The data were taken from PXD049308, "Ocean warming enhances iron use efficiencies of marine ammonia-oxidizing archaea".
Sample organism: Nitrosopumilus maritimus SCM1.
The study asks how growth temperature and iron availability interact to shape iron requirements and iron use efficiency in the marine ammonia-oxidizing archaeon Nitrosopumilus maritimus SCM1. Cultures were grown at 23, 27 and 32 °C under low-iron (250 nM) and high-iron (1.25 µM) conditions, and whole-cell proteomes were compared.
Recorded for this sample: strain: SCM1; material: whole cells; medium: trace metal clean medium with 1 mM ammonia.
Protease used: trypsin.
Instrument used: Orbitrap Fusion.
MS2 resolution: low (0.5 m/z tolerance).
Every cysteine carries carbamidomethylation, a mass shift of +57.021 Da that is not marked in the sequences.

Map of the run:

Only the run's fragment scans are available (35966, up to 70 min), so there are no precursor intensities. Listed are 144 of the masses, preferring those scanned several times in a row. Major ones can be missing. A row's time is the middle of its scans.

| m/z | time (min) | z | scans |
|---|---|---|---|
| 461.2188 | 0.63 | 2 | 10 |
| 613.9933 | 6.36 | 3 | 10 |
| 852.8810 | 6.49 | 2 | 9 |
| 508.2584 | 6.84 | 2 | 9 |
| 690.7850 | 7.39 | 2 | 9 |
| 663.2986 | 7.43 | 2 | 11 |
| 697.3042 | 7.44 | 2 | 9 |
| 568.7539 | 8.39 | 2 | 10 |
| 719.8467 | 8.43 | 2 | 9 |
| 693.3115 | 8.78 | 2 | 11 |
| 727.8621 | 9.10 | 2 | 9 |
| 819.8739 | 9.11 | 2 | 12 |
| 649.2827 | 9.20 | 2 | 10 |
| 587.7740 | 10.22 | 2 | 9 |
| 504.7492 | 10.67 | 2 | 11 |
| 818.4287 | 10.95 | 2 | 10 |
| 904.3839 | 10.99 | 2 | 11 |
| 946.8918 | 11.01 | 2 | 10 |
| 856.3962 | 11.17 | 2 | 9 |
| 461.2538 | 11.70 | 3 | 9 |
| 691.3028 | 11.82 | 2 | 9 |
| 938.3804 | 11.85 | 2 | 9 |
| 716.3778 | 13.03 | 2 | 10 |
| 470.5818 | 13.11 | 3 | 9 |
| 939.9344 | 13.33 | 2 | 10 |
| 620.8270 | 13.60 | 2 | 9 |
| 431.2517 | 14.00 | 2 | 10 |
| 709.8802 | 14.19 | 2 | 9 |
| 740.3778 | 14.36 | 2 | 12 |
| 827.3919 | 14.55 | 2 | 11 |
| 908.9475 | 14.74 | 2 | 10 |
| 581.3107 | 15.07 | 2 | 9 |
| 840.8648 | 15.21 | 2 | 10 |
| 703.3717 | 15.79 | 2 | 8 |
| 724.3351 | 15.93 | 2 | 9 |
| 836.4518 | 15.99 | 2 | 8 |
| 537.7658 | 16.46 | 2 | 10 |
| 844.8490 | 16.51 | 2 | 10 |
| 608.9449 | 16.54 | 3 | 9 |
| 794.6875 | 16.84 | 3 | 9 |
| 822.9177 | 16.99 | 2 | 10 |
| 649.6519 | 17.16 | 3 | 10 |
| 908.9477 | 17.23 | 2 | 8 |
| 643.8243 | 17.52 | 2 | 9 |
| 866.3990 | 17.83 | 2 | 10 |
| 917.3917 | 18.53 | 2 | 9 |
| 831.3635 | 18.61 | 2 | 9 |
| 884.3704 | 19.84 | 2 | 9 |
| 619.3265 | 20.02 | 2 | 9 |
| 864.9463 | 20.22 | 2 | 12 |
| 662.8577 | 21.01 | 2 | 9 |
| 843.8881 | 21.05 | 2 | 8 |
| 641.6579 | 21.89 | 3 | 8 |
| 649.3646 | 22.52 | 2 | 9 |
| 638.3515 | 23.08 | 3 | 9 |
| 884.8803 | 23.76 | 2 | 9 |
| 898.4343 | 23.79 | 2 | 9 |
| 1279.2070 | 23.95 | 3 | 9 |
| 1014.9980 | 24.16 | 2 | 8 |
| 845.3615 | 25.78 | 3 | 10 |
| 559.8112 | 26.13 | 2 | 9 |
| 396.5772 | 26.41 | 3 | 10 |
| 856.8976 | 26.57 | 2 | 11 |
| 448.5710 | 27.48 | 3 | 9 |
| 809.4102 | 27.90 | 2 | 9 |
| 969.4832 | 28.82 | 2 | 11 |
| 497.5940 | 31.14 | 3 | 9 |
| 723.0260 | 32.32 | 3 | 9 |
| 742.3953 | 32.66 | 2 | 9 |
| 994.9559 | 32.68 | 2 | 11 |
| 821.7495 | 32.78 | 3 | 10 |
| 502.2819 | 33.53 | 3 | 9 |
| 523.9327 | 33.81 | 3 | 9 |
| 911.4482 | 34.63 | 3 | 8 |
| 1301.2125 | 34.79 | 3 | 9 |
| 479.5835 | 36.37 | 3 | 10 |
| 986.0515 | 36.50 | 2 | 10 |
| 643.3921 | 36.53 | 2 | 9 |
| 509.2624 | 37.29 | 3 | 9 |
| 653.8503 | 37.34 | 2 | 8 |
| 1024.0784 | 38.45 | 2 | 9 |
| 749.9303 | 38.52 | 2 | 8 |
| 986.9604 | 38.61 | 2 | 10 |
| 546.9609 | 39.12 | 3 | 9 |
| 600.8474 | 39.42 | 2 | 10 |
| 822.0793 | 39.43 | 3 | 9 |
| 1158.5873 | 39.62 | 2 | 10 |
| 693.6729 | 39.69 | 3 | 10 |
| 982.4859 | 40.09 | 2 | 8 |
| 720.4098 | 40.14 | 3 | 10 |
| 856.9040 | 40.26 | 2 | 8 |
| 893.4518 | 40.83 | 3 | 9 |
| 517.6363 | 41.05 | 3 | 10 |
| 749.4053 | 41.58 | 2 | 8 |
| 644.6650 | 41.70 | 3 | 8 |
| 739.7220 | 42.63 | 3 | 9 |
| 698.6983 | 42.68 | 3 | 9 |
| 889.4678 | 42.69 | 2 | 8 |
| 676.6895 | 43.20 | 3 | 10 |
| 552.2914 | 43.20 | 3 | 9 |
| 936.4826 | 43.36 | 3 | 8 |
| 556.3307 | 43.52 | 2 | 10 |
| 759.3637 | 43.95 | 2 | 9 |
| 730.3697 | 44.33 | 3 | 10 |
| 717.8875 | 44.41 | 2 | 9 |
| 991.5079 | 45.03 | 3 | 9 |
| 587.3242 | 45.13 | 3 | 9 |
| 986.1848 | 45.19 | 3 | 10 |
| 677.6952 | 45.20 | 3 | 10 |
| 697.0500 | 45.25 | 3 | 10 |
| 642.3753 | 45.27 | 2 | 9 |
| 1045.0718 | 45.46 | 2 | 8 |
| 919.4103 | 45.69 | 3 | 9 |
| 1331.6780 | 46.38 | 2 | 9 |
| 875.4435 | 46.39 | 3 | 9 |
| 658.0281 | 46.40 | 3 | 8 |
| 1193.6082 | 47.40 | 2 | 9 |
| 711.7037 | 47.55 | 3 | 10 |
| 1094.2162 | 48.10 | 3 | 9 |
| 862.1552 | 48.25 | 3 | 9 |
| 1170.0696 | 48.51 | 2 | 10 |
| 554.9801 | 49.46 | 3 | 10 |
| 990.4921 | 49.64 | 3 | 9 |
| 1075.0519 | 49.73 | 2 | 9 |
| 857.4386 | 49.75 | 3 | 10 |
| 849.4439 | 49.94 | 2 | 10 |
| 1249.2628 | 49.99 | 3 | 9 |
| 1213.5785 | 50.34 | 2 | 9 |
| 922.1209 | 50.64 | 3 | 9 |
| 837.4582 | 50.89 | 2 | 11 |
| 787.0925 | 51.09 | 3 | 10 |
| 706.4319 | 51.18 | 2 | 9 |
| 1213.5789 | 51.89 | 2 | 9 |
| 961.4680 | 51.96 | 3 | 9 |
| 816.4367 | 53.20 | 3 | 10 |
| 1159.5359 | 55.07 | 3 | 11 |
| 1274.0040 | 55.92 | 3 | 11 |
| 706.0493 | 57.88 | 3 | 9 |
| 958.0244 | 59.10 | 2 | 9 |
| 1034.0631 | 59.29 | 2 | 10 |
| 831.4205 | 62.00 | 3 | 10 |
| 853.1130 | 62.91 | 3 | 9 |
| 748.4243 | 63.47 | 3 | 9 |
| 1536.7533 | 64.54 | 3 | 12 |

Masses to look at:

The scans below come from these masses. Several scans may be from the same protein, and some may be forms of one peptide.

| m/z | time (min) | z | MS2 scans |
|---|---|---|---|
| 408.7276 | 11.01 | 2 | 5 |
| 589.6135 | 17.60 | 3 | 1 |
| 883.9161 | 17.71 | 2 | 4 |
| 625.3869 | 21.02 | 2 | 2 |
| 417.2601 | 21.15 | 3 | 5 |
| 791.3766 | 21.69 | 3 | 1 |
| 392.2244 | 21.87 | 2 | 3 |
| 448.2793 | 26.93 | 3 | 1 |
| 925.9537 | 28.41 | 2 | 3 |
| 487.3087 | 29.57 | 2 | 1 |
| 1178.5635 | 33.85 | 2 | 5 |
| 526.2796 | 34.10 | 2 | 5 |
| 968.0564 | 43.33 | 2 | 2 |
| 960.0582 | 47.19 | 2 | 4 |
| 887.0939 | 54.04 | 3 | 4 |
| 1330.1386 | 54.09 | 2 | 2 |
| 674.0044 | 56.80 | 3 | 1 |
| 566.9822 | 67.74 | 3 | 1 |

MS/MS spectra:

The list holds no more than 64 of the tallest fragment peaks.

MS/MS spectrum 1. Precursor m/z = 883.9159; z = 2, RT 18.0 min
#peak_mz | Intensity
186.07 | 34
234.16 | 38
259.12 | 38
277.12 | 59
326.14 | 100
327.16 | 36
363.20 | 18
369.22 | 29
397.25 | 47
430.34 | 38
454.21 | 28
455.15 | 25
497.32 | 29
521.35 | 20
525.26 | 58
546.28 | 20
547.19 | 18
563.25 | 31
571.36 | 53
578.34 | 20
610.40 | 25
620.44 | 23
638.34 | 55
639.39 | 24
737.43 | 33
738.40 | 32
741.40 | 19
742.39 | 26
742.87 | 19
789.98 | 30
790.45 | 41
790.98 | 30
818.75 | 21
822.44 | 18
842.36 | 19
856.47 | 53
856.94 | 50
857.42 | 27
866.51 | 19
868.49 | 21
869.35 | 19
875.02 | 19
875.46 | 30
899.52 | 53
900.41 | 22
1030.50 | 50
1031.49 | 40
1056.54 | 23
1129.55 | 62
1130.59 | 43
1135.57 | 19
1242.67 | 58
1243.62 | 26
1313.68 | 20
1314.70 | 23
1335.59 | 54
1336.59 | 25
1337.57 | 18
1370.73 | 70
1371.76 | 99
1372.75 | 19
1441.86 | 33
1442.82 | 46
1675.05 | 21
Ranked matches: {"MGHAGAIVMGTYGSAESK": "very high"}
Protein: Succinate--CoA ligase [ADP-forming] subunit alpha (sucD, A9A4P2)
Identified fragments:
y2: 234.16
y3: 363.20
y5: 521.35
y6: 578.34
y7: 741.40
y8: 842.36
y9: 899.52
y10: 1030.50
y11: 1129.55
y12: 1242.67
y13: 1313.68
y14: 1370.73
y15: 1441.86
y16^2+: 789.98
y17^2+: 818.75
b3: 326.14
b4: 397.25
b5: 454.21
b6: 525.26
b7: 638.34
b8: 737.43
b9: 868.49
b7-H2O: 620.44
a4: 369.22
a6: 497.32
a7: 610.40
precursor-H2O^2+: 875.02
b7 13C: 639.39
y9 13C: 900.41
y10 13C: 1031.49
y11 13C: 1130.59
y12 13C: 1243.62

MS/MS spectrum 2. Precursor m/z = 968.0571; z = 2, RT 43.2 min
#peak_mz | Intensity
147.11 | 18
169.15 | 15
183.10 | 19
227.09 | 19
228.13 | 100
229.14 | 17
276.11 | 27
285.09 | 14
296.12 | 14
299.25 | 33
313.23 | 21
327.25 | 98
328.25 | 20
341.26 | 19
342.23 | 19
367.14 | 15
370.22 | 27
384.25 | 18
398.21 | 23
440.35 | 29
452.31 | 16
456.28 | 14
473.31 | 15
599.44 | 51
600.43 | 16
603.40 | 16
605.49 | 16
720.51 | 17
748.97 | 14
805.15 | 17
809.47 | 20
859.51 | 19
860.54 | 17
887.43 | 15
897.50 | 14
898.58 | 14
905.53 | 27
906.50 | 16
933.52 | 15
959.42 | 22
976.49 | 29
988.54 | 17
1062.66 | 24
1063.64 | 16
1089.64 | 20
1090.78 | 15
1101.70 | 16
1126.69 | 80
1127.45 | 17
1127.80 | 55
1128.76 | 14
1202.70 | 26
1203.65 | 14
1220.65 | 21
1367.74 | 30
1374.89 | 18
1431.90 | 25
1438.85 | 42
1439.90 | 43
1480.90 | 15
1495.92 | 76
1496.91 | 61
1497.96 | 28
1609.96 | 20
Ranked matches: {"GAVVIGPNTPGIM[Oxidation]IPELIK": "very high"}
Protein: Succinate--CoA ligase [ADP-forming] subunit alpha (sucD, A9A4P2)
Identified fragments:
y1: 147.11
y5: 599.44
y7: 859.51
y10: 1126.69
y13: 1438.85
y14: 1495.92
y15^2+: 805.15
b3: 228.13
b4: 327.25
b5: 440.35
b9: 809.47
a4: 299.25
precursor-H2O^2+: 959.42
y5 13C: 600.43
y13 13C: 1439.90
y14 13C: 1496.91

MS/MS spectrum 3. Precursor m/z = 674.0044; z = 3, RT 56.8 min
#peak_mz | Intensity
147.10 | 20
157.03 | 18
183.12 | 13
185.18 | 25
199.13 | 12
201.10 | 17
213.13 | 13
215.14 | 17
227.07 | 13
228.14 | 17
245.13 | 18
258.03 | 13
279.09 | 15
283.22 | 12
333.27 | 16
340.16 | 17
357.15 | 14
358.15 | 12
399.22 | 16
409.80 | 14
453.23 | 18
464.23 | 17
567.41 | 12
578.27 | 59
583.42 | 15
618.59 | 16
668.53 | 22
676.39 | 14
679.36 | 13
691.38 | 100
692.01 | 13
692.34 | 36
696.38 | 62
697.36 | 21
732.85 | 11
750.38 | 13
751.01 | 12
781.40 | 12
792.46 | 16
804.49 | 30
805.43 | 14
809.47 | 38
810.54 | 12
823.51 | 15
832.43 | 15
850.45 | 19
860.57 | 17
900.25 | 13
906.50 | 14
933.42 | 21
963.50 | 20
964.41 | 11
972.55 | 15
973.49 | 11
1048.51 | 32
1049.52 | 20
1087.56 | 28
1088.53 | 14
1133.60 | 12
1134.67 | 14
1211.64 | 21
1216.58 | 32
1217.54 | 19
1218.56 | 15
Ranked matches: {"IPEINELYDEIINMGEK": "very high"}
Protein: histidine kinase (Nmar_0249, A9A317)
Identified fragments:
y1: 147.10
y3: 333.27
y4: 464.23
y5: 578.27
y6: 691.38
y7: 804.49
y8: 933.42
y9: 1048.51
y10: 1211.64
b3: 340.16
b4: 453.23
b5: 567.41
b6: 696.38
b7: 809.47
b8: 972.55
b9: 1087.56
b10: 1216.58
b6-NH3: 679.36
b7-NH3: 792.46
a2: 183.12
b6 13C: 697.36
y7 13C: 805.43
b7 13C: 810.54
b8 13C: 973.49
y9 13C: 1049.52
b9 13C: 1088.53
b10 13C: 1217.54

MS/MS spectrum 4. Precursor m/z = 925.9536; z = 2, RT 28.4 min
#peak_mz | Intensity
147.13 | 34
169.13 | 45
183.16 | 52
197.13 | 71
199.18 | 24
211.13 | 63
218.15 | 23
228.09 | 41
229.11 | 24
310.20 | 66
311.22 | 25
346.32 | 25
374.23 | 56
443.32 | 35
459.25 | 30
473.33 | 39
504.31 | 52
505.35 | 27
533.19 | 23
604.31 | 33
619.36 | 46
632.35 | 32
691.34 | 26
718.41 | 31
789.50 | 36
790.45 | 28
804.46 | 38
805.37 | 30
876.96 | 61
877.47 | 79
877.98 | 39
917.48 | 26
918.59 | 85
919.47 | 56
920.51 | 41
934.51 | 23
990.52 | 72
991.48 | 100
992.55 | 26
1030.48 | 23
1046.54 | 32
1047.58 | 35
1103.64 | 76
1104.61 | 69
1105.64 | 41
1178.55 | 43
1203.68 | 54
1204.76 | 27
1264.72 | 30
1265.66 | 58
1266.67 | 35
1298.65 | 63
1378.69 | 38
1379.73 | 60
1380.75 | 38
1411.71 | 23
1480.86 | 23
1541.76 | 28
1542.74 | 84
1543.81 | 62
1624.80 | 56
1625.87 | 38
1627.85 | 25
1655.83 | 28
Ranked matches: {"VPIYNSMQEAVDATNAK": "very high"}
Protein: Succinate--CoA ligase [ADP-forming] subunit alpha (sucD, A9A4P2)
Identified fragments:
y1: 147.13
y2: 218.15
y5: 504.31
y6: 619.36
y7: 718.41
y8: 789.50
y9: 918.59
y10: 1046.54
y12: 1264.72
y13: 1378.69
y14: 1541.76
b2: 197.13
b3: 310.20
b4: 473.33
b7: 805.37
a2: 169.13
y9 13C: 919.47

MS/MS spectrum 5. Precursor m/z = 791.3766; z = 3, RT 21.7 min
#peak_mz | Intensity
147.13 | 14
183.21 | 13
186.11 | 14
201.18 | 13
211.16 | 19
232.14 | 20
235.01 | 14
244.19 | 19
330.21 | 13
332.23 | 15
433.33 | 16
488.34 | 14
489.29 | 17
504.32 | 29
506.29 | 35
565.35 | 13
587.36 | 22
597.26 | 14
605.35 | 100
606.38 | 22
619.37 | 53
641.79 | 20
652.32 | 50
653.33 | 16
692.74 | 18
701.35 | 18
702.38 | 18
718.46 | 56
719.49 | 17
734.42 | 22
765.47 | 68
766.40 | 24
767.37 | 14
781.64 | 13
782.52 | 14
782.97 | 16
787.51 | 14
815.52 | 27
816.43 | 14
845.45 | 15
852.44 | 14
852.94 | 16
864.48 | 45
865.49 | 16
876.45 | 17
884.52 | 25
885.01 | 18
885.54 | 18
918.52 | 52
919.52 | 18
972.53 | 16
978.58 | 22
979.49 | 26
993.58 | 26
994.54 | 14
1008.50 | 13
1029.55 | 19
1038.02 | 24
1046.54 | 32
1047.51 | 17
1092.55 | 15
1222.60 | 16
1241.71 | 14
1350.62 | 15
Against scan 4, the neutral mass is about 521.22 Da heavier. Shared peaks include scan 4's y1, y5, y6, y7, y9 and y10.
Ranked matches: {"FDDKVPIYNSM[Oxidation]QEAVDATNAK": "very high"}
Protein: Succinate--CoA ligase [ADP-forming] subunit alpha (sucD, A9A4P2)
Identified fragments:
y1: 147.13
y3: 332.23
y4: 433.33
y5: 504.32
y6: 619.37
y7: 718.46
y9: 918.52
y10: 1046.54
y11^2+: 597.26
y16^2+: 884.52
b4: 506.29
b5: 605.35
b7: 815.52
b8: 978.58
b9: 1092.55
y2-NH3: 201.18
y10-NH3: 1029.55
b4-H2O: 488.34
b4-NH3: 489.29
b5-H2O: 587.36
a7: 787.51
b5 13C: 606.38
y7 13C: 719.49
b7 13C: 816.43
y9 13C: 919.52
y10 13C: 1047.51

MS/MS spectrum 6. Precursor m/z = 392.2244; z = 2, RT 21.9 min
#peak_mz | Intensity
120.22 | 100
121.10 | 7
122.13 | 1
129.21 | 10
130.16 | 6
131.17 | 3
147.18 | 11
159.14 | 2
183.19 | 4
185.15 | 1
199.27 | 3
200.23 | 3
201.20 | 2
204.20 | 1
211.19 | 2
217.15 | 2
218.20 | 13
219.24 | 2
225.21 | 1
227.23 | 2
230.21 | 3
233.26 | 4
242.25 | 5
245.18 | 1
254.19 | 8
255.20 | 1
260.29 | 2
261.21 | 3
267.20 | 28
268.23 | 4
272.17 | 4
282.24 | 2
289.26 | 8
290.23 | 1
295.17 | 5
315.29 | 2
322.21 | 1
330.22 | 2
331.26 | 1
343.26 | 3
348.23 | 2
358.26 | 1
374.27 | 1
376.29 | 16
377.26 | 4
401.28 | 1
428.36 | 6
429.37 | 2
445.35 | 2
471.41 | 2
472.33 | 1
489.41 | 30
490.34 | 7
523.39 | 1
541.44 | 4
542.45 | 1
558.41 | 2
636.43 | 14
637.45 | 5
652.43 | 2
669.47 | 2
Ranked matches: {"FFLSAAK": "very high"}
Protein: Succinate--CoA ligase [ADP-forming] subunit alpha (sucD, A9A4P2)
Identified fragments:
y1: 147.18
y2: 218.20
y3: 289.26
y4: 376.29
y5: 489.41
y6: 636.43
b2: 295.17
y1-H2O: 129.21
y2-H2O: 200.23
y3-NH3: 272.17
y5-H2O: 471.41
a2: 267.20
y4 13C: 377.26
y5 13C: 490.34

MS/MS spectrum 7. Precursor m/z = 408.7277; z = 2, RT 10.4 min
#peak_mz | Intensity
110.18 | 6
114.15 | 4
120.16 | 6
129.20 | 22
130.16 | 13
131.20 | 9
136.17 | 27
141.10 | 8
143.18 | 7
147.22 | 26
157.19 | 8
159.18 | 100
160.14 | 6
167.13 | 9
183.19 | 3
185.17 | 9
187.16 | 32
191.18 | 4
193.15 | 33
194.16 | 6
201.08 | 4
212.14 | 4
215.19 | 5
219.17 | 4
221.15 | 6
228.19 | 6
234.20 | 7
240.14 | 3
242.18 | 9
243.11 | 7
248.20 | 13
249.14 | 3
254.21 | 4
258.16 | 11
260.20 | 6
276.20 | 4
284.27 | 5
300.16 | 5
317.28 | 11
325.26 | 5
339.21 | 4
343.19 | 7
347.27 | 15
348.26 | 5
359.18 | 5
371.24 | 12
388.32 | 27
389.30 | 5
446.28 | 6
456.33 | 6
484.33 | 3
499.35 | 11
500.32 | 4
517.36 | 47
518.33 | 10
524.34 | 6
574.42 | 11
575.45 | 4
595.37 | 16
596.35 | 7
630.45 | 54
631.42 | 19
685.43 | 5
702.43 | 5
Ranked matches: {"DALEAGIK": "very high"}
Protein: Succinate--CoA ligase [ADP-forming] subunit alpha (sucD, A9A4P2)
Identified fragments:
y1: 147.22
y2: 260.20
y3: 317.28
y4: 388.32
y5: 517.36
y6: 630.45
b2: 187.16
b3: 300.16
y1-H2O: 129.20
y2-H2O: 242.18
y4-NH3: 371.24
y5-H2O: 499.35
a2: 159.18
y4 13C: 389.30
y5 13C: 518.33
y6 13C: 631.42

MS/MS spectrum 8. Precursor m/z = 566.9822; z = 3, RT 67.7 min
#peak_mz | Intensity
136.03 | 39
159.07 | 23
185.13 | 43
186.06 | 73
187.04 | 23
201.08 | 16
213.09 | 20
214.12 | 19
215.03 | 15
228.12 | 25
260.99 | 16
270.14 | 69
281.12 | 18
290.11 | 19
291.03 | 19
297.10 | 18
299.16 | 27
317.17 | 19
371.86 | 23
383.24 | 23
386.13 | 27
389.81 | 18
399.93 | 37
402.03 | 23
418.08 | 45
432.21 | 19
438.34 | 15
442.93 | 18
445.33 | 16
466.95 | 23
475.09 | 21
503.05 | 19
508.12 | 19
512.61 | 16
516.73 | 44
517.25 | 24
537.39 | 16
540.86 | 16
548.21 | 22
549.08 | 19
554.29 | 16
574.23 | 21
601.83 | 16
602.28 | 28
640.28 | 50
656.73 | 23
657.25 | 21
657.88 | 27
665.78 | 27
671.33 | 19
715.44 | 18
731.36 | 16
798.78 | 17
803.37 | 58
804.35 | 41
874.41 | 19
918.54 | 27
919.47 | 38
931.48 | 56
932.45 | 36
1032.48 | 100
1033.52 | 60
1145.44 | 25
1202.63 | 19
Ranked matches: {"GVIVQGITGAYGSLHAR": "very high"}
Protein: Succinate--CoA ligase [ADP-forming] subunit alpha (sucD, A9A4P2)
Identified fragments:
y3: 383.24
y6: 640.28
y7: 803.37
y8: 874.41
y9: 931.48
y10: 1032.48
y10^2+: 516.73
y11: 1145.44
y12: 1202.63
y12^2+: 601.83
y13^2+: 665.78
y14^2+: 715.44
y16^3+: 548.21
b3: 270.14
b4^2+: 185.13
b6: 554.29
y2-H2O: 228.12
imm Y: 136.03
y9 13C: 932.45
y10 13C: 1033.52

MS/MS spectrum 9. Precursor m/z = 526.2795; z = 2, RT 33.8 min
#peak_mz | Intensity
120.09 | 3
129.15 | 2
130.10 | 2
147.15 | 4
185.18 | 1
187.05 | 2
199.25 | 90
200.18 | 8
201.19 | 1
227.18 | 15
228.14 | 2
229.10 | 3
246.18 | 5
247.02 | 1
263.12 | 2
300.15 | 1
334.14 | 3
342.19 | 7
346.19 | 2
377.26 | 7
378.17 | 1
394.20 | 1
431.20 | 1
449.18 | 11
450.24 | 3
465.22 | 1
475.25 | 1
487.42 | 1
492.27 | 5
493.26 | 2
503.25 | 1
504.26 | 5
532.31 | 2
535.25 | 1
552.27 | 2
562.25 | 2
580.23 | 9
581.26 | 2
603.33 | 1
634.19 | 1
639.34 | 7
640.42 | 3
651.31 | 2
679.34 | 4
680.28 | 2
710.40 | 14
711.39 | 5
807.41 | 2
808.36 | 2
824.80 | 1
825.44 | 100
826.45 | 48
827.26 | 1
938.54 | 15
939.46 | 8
Ranked matches: {"LIDAFDMVK": "very high"}
Protein: Succinate--CoA ligase [ADP-forming] subunit alpha (sucD, A9A4P2)
Identified fragments:
y1: 147.15
y2: 246.18
y3: 377.26
y4: 492.27
y5: 639.34
y6: 710.40
y7: 825.44
y8: 938.54
b2: 227.18
b3: 342.19
y2-NH3: 229.10
y7-NH3: 808.36
a2: 199.25
a5: 532.31
imm F: 120.09
y3 13C: 378.17
y4 13C: 493.26
y5 13C: 640.42
y6 13C: 711.39
y7 13C: 826.45
y8 13C: 939.46

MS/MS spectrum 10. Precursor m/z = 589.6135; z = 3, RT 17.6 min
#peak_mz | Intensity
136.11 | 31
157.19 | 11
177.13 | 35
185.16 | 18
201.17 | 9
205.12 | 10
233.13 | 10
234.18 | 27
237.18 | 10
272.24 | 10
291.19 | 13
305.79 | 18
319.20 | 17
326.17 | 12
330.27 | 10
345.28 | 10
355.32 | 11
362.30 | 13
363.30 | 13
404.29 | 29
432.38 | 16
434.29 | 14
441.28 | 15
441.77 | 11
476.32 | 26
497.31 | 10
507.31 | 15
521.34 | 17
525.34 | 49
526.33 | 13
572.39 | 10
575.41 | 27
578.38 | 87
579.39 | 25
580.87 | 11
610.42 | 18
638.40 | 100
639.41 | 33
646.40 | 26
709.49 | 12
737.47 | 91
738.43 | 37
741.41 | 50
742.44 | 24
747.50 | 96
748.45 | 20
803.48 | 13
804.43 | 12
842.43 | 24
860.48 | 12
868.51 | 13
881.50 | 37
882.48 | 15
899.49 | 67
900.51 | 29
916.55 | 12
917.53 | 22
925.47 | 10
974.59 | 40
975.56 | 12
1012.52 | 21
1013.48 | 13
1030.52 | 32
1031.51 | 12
Same neutral mass as scan 1, in a different charge state and at about the same time. Recurring here: that scan's y2, y3, y5, y6, y7, y8, y9 and y10.
Ranked matches: {"MGHAGAIVMGTYGSAESK": "very high"}
Protein: Succinate--CoA ligase [ADP-forming] subunit alpha (sucD, A9A4P2)
Identified fragments:
y2: 234.18
y3: 363.30
y4: 434.29
y5: 521.34
y6: 578.38
y7: 741.41
y8: 842.43
y9: 899.49
y10: 1030.52
b3: 326.17
b6: 525.34
b7: 638.40
b8: 737.47
b9: 868.51
b10: 925.47
y3-H2O: 345.28
y10-H2O: 1012.52
a6: 497.31
a7: 610.42
a8: 709.49
imm Y: 136.11
b6 13C: 526.33
y6 13C: 579.39
b7 13C: 639.41
b8 13C: 738.43
y7 13C: 742.44
y9 13C: 900.51
y10-H2O 13C: 1013.48
y10 13C: 1031.51

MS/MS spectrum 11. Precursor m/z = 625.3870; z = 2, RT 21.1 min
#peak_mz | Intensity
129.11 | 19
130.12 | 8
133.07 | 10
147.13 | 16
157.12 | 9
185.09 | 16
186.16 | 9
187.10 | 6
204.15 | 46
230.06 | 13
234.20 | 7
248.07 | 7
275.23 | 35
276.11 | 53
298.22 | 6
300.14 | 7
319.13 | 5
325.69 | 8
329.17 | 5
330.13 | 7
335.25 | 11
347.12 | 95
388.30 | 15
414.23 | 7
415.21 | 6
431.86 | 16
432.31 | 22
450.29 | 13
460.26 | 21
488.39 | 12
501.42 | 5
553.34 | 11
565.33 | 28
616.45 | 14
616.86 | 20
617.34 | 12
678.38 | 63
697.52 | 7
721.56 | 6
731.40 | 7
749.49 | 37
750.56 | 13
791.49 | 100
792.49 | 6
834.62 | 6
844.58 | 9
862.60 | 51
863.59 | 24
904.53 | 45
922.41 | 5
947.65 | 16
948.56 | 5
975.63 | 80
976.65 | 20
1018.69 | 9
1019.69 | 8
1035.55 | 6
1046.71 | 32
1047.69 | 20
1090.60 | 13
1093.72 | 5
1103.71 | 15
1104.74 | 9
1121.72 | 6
Ranked matches: {"RPAEVPVLLAGK": "very high"}
Protein: Succinate--CoA ligase [ADP-forming] subunit alpha (sucD, A9A4P2)
Identified fragments:
y1: 147.13
y2: 204.15
y3: 275.23
y4: 388.30
y5: 501.42
y7: 697.52
y11: 1093.72
b5: 553.34
b6^2+: 325.69
b7: 749.49
b8: 862.60
b8^2+: 431.86
b9: 975.63
b9^2+: 488.39
b10: 1046.71
b11: 1103.71
b7-H2O: 731.40
b8-H2O: 844.58
a7: 721.56
a8: 834.62
a9: 947.65
a10: 1018.69
a1 or y1-H2O: 129.11
precursor-H2O^2+: 616.45
b7 13C: 750.56
b8 13C: 863.59
b9 13C: 976.65
b10 13C: 1047.69
b11 13C: 1104.74

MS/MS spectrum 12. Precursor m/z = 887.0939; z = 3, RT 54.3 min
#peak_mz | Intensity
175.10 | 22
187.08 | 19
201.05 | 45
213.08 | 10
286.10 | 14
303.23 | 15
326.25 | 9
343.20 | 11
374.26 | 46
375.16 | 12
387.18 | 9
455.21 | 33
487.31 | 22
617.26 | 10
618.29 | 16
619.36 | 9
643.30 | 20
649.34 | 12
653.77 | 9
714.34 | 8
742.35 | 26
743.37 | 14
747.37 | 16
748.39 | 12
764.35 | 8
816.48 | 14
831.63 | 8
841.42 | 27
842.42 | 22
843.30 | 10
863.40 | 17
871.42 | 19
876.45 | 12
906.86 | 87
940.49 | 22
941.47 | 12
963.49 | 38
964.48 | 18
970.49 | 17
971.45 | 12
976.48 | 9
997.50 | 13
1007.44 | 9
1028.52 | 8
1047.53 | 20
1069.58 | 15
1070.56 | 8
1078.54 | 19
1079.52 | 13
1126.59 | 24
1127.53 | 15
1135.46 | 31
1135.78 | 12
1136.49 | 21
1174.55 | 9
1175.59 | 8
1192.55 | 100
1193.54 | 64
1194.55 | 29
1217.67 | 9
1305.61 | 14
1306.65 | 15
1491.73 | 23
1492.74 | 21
Ranked matches: {"DIPDLEGMVVVGEIGGDSEEMLAQR": "very high"}
Protein: Succinate--CoA ligase [ADP-forming] subunit alpha (sucD, A9A4P2)
Identified fragments:
y1: 175.10
y2: 303.23
y3: 374.26
y4: 487.31
y5: 618.29
y6: 747.37
y7: 876.45
y8: 963.49
y9: 1078.54
y10: 1135.46
y11: 1192.55
y12: 1305.61
y14: 1491.73
b3: 326.25
b8: 871.42
b9: 970.49
b10: 1069.58
y11-H2O: 1174.55
a2: 201.05
y3 13C: 375.16
y8 13C: 964.48
b9 13C: 971.45
b10 13C: 1070.56
y9 13C: 1079.52
y11 13C: 1193.54
y14 13C: 1492.74

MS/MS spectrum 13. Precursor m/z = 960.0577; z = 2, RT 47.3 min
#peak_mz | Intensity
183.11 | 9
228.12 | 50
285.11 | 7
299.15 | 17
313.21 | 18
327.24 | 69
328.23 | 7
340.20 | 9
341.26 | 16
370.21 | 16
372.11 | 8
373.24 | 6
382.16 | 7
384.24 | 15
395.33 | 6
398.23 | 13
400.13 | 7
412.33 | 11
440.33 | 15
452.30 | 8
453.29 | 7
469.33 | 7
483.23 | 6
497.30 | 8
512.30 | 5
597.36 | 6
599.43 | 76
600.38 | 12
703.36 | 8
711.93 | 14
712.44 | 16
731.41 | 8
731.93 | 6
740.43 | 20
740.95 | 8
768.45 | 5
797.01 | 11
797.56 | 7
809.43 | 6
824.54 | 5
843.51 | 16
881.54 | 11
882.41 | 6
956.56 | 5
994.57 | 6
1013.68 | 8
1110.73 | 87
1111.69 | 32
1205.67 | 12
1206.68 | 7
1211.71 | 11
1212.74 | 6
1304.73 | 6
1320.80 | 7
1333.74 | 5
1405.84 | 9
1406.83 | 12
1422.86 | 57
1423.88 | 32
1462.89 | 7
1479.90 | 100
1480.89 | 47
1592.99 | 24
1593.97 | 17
Compared with scan 2, this peptide measures about 16.00 Da lighter. The peaks in common include scan 2's b3, b4, b5, b9 and y5. Moved by the same mass, divided by the ion's charge: scan 2's y7 to 843.51, y10 to 1110.73, y13 to 1422.86, y14 to 1479.90, y15^2+ to 797.01.
Ranked matches: {"GAVVIGPNTPGIMIPELIK": "very high"}
Protein: Succinate--CoA ligase [ADP-forming] subunit alpha (sucD, A9A4P2)
Identified fragments:
y5: 599.43
y6: 712.44
y7: 843.51
y8: 956.56
y9: 1013.68
y10: 1110.73
y11: 1211.71
y13: 1422.86
y13^2+: 711.93
y14: 1479.90
y14^2+: 740.43
y15: 1592.99
y15^2+: 797.01
b3: 228.12
b4: 327.24
b5: 440.33
b6: 497.30
b9: 809.43
b14: 1320.80
y11-H2O^2+: 597.36
y13-NH3: 1405.84
y14-NH3: 1462.89
y14-H2O^2+: 731.41
a4: 299.15
a5: 412.33
a6: 469.33
y5 13C: 600.38
y10 13C: 1111.69
y11 13C: 1212.74
y13 13C: 1423.88
y14 13C: 1480.89
y15 13C: 1593.97

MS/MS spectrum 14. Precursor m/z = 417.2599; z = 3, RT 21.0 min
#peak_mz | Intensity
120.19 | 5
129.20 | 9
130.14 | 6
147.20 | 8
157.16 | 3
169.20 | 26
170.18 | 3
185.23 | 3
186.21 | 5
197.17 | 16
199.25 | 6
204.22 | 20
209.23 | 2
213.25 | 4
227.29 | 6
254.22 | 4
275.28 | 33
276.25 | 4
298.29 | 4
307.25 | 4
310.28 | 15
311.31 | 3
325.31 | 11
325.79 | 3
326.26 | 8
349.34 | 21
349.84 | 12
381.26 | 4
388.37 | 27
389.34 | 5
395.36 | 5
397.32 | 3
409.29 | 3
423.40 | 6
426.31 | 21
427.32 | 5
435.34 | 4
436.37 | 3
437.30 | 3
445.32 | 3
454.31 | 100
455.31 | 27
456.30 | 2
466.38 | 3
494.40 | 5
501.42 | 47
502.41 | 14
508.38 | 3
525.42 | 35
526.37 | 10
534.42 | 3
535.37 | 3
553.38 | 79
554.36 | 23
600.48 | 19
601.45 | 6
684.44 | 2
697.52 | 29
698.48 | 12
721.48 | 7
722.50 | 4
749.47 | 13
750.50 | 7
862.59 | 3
The same neutral mass as scan 11, at another charge and at about the same time. The peaks in common include that scan's b7, b8, y1, y2, y3, y4, y5 and y7.
Ranked matches: {"RPAEVPVLLAGK": "very high"}
Protein: Succinate--CoA ligase [ADP-forming] subunit alpha (sucD, A9A4P2)
Identified fragments:
y1: 147.20
y2: 204.22
y3: 275.28
y4: 388.37
y5: 501.42
y6: 600.48
y7: 697.52
y7^2+: 349.34
b2: 254.22
b3: 325.31
b4: 454.31
b5: 553.38
b6^2+: 325.79
b7: 749.47
b8: 862.59
y2-H2O: 186.21
b3-H2O: 307.25
b4-NH3: 437.30
b5-H2O: 535.37
a4: 426.31
a5: 525.42
a1 or y1-H2O: 129.20
y4 13C: 389.34
b4 13C: 455.31
y5 13C: 502.41
b5 13C: 554.36
y6 13C: 601.45
y7 13C: 698.48
b7 13C: 750.50

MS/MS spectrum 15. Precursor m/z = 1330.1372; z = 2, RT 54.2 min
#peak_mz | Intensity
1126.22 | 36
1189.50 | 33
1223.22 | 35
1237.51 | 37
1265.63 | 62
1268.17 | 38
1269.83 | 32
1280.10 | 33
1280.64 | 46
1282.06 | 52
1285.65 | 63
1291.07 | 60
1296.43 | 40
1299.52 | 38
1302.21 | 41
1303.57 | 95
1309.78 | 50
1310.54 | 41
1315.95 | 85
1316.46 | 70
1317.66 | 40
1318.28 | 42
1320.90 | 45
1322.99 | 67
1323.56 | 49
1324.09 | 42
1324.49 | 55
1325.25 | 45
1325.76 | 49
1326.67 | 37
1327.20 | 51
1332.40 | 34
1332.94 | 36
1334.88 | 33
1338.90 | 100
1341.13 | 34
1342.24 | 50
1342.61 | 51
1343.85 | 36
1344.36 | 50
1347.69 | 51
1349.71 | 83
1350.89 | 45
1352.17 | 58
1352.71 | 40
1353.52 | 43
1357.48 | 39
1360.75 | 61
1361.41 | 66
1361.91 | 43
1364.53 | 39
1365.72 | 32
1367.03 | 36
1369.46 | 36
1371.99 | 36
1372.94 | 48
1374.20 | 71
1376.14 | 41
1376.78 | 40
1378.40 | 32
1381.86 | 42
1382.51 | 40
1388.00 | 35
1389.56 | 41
Ranked matches: {"DIPDLEGMVVVGEIGGDSEEMLAQR": "low"}
Protein: Succinate--CoA ligase [ADP-forming] subunit alpha (sucD, A9A4P2), if the peptide is right
Identified fragments: no ion series assigned

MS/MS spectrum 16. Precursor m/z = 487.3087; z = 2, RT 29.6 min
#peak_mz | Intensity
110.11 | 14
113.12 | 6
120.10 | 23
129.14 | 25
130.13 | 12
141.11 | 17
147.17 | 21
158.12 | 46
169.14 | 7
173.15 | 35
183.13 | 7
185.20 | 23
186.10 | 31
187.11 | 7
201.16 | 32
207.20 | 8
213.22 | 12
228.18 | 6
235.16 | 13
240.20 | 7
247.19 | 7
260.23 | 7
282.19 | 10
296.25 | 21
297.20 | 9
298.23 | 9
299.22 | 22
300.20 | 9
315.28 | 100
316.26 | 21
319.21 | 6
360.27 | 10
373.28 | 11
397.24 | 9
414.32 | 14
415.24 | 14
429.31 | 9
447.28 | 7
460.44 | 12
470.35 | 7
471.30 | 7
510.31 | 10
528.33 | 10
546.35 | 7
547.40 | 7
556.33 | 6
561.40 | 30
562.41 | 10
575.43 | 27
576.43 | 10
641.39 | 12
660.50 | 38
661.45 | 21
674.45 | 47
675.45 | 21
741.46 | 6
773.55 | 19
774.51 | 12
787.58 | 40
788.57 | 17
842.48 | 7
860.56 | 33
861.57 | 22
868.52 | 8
Ranked matches: {"ISIVFVPAK": "very high"}
Protein: Succinate--CoA ligase [ADP-forming] subunit alpha (sucD, A9A4P2)
Identified fragments:
y1: 147.17
y3: 315.28
y4: 414.32
y5: 561.40
y6: 660.50
y7: 773.55
y8: 860.56
b2: 201.16
y1-H2O: 129.14
y3-NH3: 298.23
y8-H2O: 842.48
b2-H2O: 183.13
b3-H2O: 296.25
b6-H2O: 641.39
a2: 173.15
imm F: 120.10
y5 13C: 562.41
y6 13C: 661.45
y7 13C: 774.51
y8 13C: 861.57

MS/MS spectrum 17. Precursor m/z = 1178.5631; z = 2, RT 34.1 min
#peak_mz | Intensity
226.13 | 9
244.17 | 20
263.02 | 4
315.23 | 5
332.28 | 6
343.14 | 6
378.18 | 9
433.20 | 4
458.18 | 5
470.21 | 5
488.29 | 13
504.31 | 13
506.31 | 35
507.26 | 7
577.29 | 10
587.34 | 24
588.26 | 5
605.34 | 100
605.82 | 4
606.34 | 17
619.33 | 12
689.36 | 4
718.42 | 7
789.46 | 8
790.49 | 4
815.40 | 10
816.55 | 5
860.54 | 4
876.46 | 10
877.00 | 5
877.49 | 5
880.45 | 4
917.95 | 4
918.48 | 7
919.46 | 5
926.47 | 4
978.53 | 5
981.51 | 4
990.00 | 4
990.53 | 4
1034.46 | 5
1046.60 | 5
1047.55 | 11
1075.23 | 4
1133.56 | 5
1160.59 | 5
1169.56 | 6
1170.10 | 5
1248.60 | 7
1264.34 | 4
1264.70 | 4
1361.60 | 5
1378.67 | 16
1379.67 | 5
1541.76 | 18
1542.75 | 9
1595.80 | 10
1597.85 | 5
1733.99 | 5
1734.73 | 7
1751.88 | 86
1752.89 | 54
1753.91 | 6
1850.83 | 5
Relative to scan 5, the neutral mass is about 16.00 Da lighter. Shared peaks include scan 5's b8, y3, y4, y5, y6, y7, y9 and y10. Moved by the same mass, divided by the ion's charge: that scan's y16^2+ to 876.46.
Ranked matches: {"FDDKVPIYNSMQEAVDATNAK": "very high"}
Protein: Succinate--CoA ligase [ADP-forming] subunit alpha (sucD, A9A4P2)
Identified fragments:
y3: 332.28
y4: 433.20
y5: 504.31
y6: 619.33
y7: 718.42
y8: 789.46
y9: 918.48
y10: 1046.60
y12: 1264.70
y13: 1378.67
y14: 1541.76
y16: 1751.88
y16^2+: 876.46
y17: 1850.83
y18^2+: 990.00
y19^2+: 1047.55
b2: 263.02
b3: 378.18
b4: 506.31
b5: 605.34
b7: 815.40
b8: 978.53
y3-NH3: 315.23
y11-NH3: 1160.59
y13-NH3: 1361.60
y16-H2O: 1733.99
b4-H2O: 488.29
b5-H2O: 587.34
a5: 577.29
precursor-H2O^2+: 1169.56
b4 13C: 507.26
y8 13C: 790.49
b7 13C: 816.55
y9 13C: 919.46
y13 13C: 1379.67
y14 13C: 1542.75
y16 13C: 1752.89

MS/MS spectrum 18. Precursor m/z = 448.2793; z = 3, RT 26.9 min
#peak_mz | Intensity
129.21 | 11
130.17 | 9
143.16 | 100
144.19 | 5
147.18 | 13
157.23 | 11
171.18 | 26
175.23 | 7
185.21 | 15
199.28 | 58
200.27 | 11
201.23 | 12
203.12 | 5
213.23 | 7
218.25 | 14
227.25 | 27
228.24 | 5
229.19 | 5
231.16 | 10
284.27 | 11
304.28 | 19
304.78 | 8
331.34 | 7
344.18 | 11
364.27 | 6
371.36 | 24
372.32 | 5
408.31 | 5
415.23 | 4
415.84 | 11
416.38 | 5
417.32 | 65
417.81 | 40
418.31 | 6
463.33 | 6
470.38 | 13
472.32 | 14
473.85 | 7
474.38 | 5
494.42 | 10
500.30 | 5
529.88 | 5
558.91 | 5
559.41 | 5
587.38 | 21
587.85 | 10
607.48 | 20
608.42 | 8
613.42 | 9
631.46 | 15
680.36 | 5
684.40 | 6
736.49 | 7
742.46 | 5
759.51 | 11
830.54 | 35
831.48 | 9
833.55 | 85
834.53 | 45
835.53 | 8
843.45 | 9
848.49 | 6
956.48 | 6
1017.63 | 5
Ranked matches: {"LLVAIPEHVPVR": "very high"}
Protein: Succinate--CoA ligase [ADP-forming] subunit alpha (sucD, A9A4P2)
Identified fragments:
y1: 175.23
y3: 371.36
y4: 470.38
y7: 833.55
y7^2+: 417.32
y8^2+: 473.85
y9: 1017.63
y10^2+: 558.91
b2: 227.25
y1-H2O: 157.23
y7-H2O^2+: 408.31
a2: 199.28
b6^2+ or y5^2+: 304.28
y5 or b6: 607.48
y3 13C: 372.32
y7 13C: 834.53

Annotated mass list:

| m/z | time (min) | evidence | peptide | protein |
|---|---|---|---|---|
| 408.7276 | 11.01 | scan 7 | DALEAGIK | sucD |
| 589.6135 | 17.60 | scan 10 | MGHAGAIVMGTYGSAESK | sucD |
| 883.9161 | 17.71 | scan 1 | MGHAGAIVMGTYGSAESK | sucD |
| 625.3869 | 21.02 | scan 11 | RPAEVPVLLAGK | sucD |
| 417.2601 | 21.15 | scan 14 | RPAEVPVLLAGK | sucD |
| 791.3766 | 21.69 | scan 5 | FDDKVPIYNSM[Oxidation]QEAVDATNAK | sucD |
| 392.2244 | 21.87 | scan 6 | FFLSAAK | sucD |
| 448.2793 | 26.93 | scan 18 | LLVAIPEHVPVR | sucD |
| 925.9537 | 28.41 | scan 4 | VPIYNSMQEAVDATNAK | sucD |
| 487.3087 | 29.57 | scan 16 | ISIVFVPAK | sucD |
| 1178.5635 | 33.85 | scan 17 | FDDKVPIYNSMQEAVDATNAK | sucD |
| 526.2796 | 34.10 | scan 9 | LIDAFDMVK | sucD |
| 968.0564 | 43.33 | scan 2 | GAVVIGPNTPGIM[Oxidation]IPELIK | sucD |
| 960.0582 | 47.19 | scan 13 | GAVVIGPNTPGIMIPELIK | sucD |
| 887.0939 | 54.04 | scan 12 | DIPDLEGMVVVGEIGGDSEEMLAQR | sucD |
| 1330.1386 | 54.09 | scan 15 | DIPDLEGMVVVGEIGGDSEEMLAQR (uncertain) | sucD, if the peptide is right |
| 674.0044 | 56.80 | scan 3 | IPEINELYDEIINMGEK | histidine kinase (A9A317) |
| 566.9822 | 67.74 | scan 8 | GVIVQGITGAYGSLHAR | sucD |

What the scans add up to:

- Scans 1, 2, 4, 5, 6, 7, 8, 9, 10, 11, 12, 13, 14, 16, 17 and 18: 12 peptides of Succinate--CoA ligase [ADP-forming] subunit alpha (sucD, A9A4P2). These scans cover residues 21-37, 59-115, 128-146, 200-233, 258-275 and 289-300 of its 305 residues. Scan 15 may belong here too.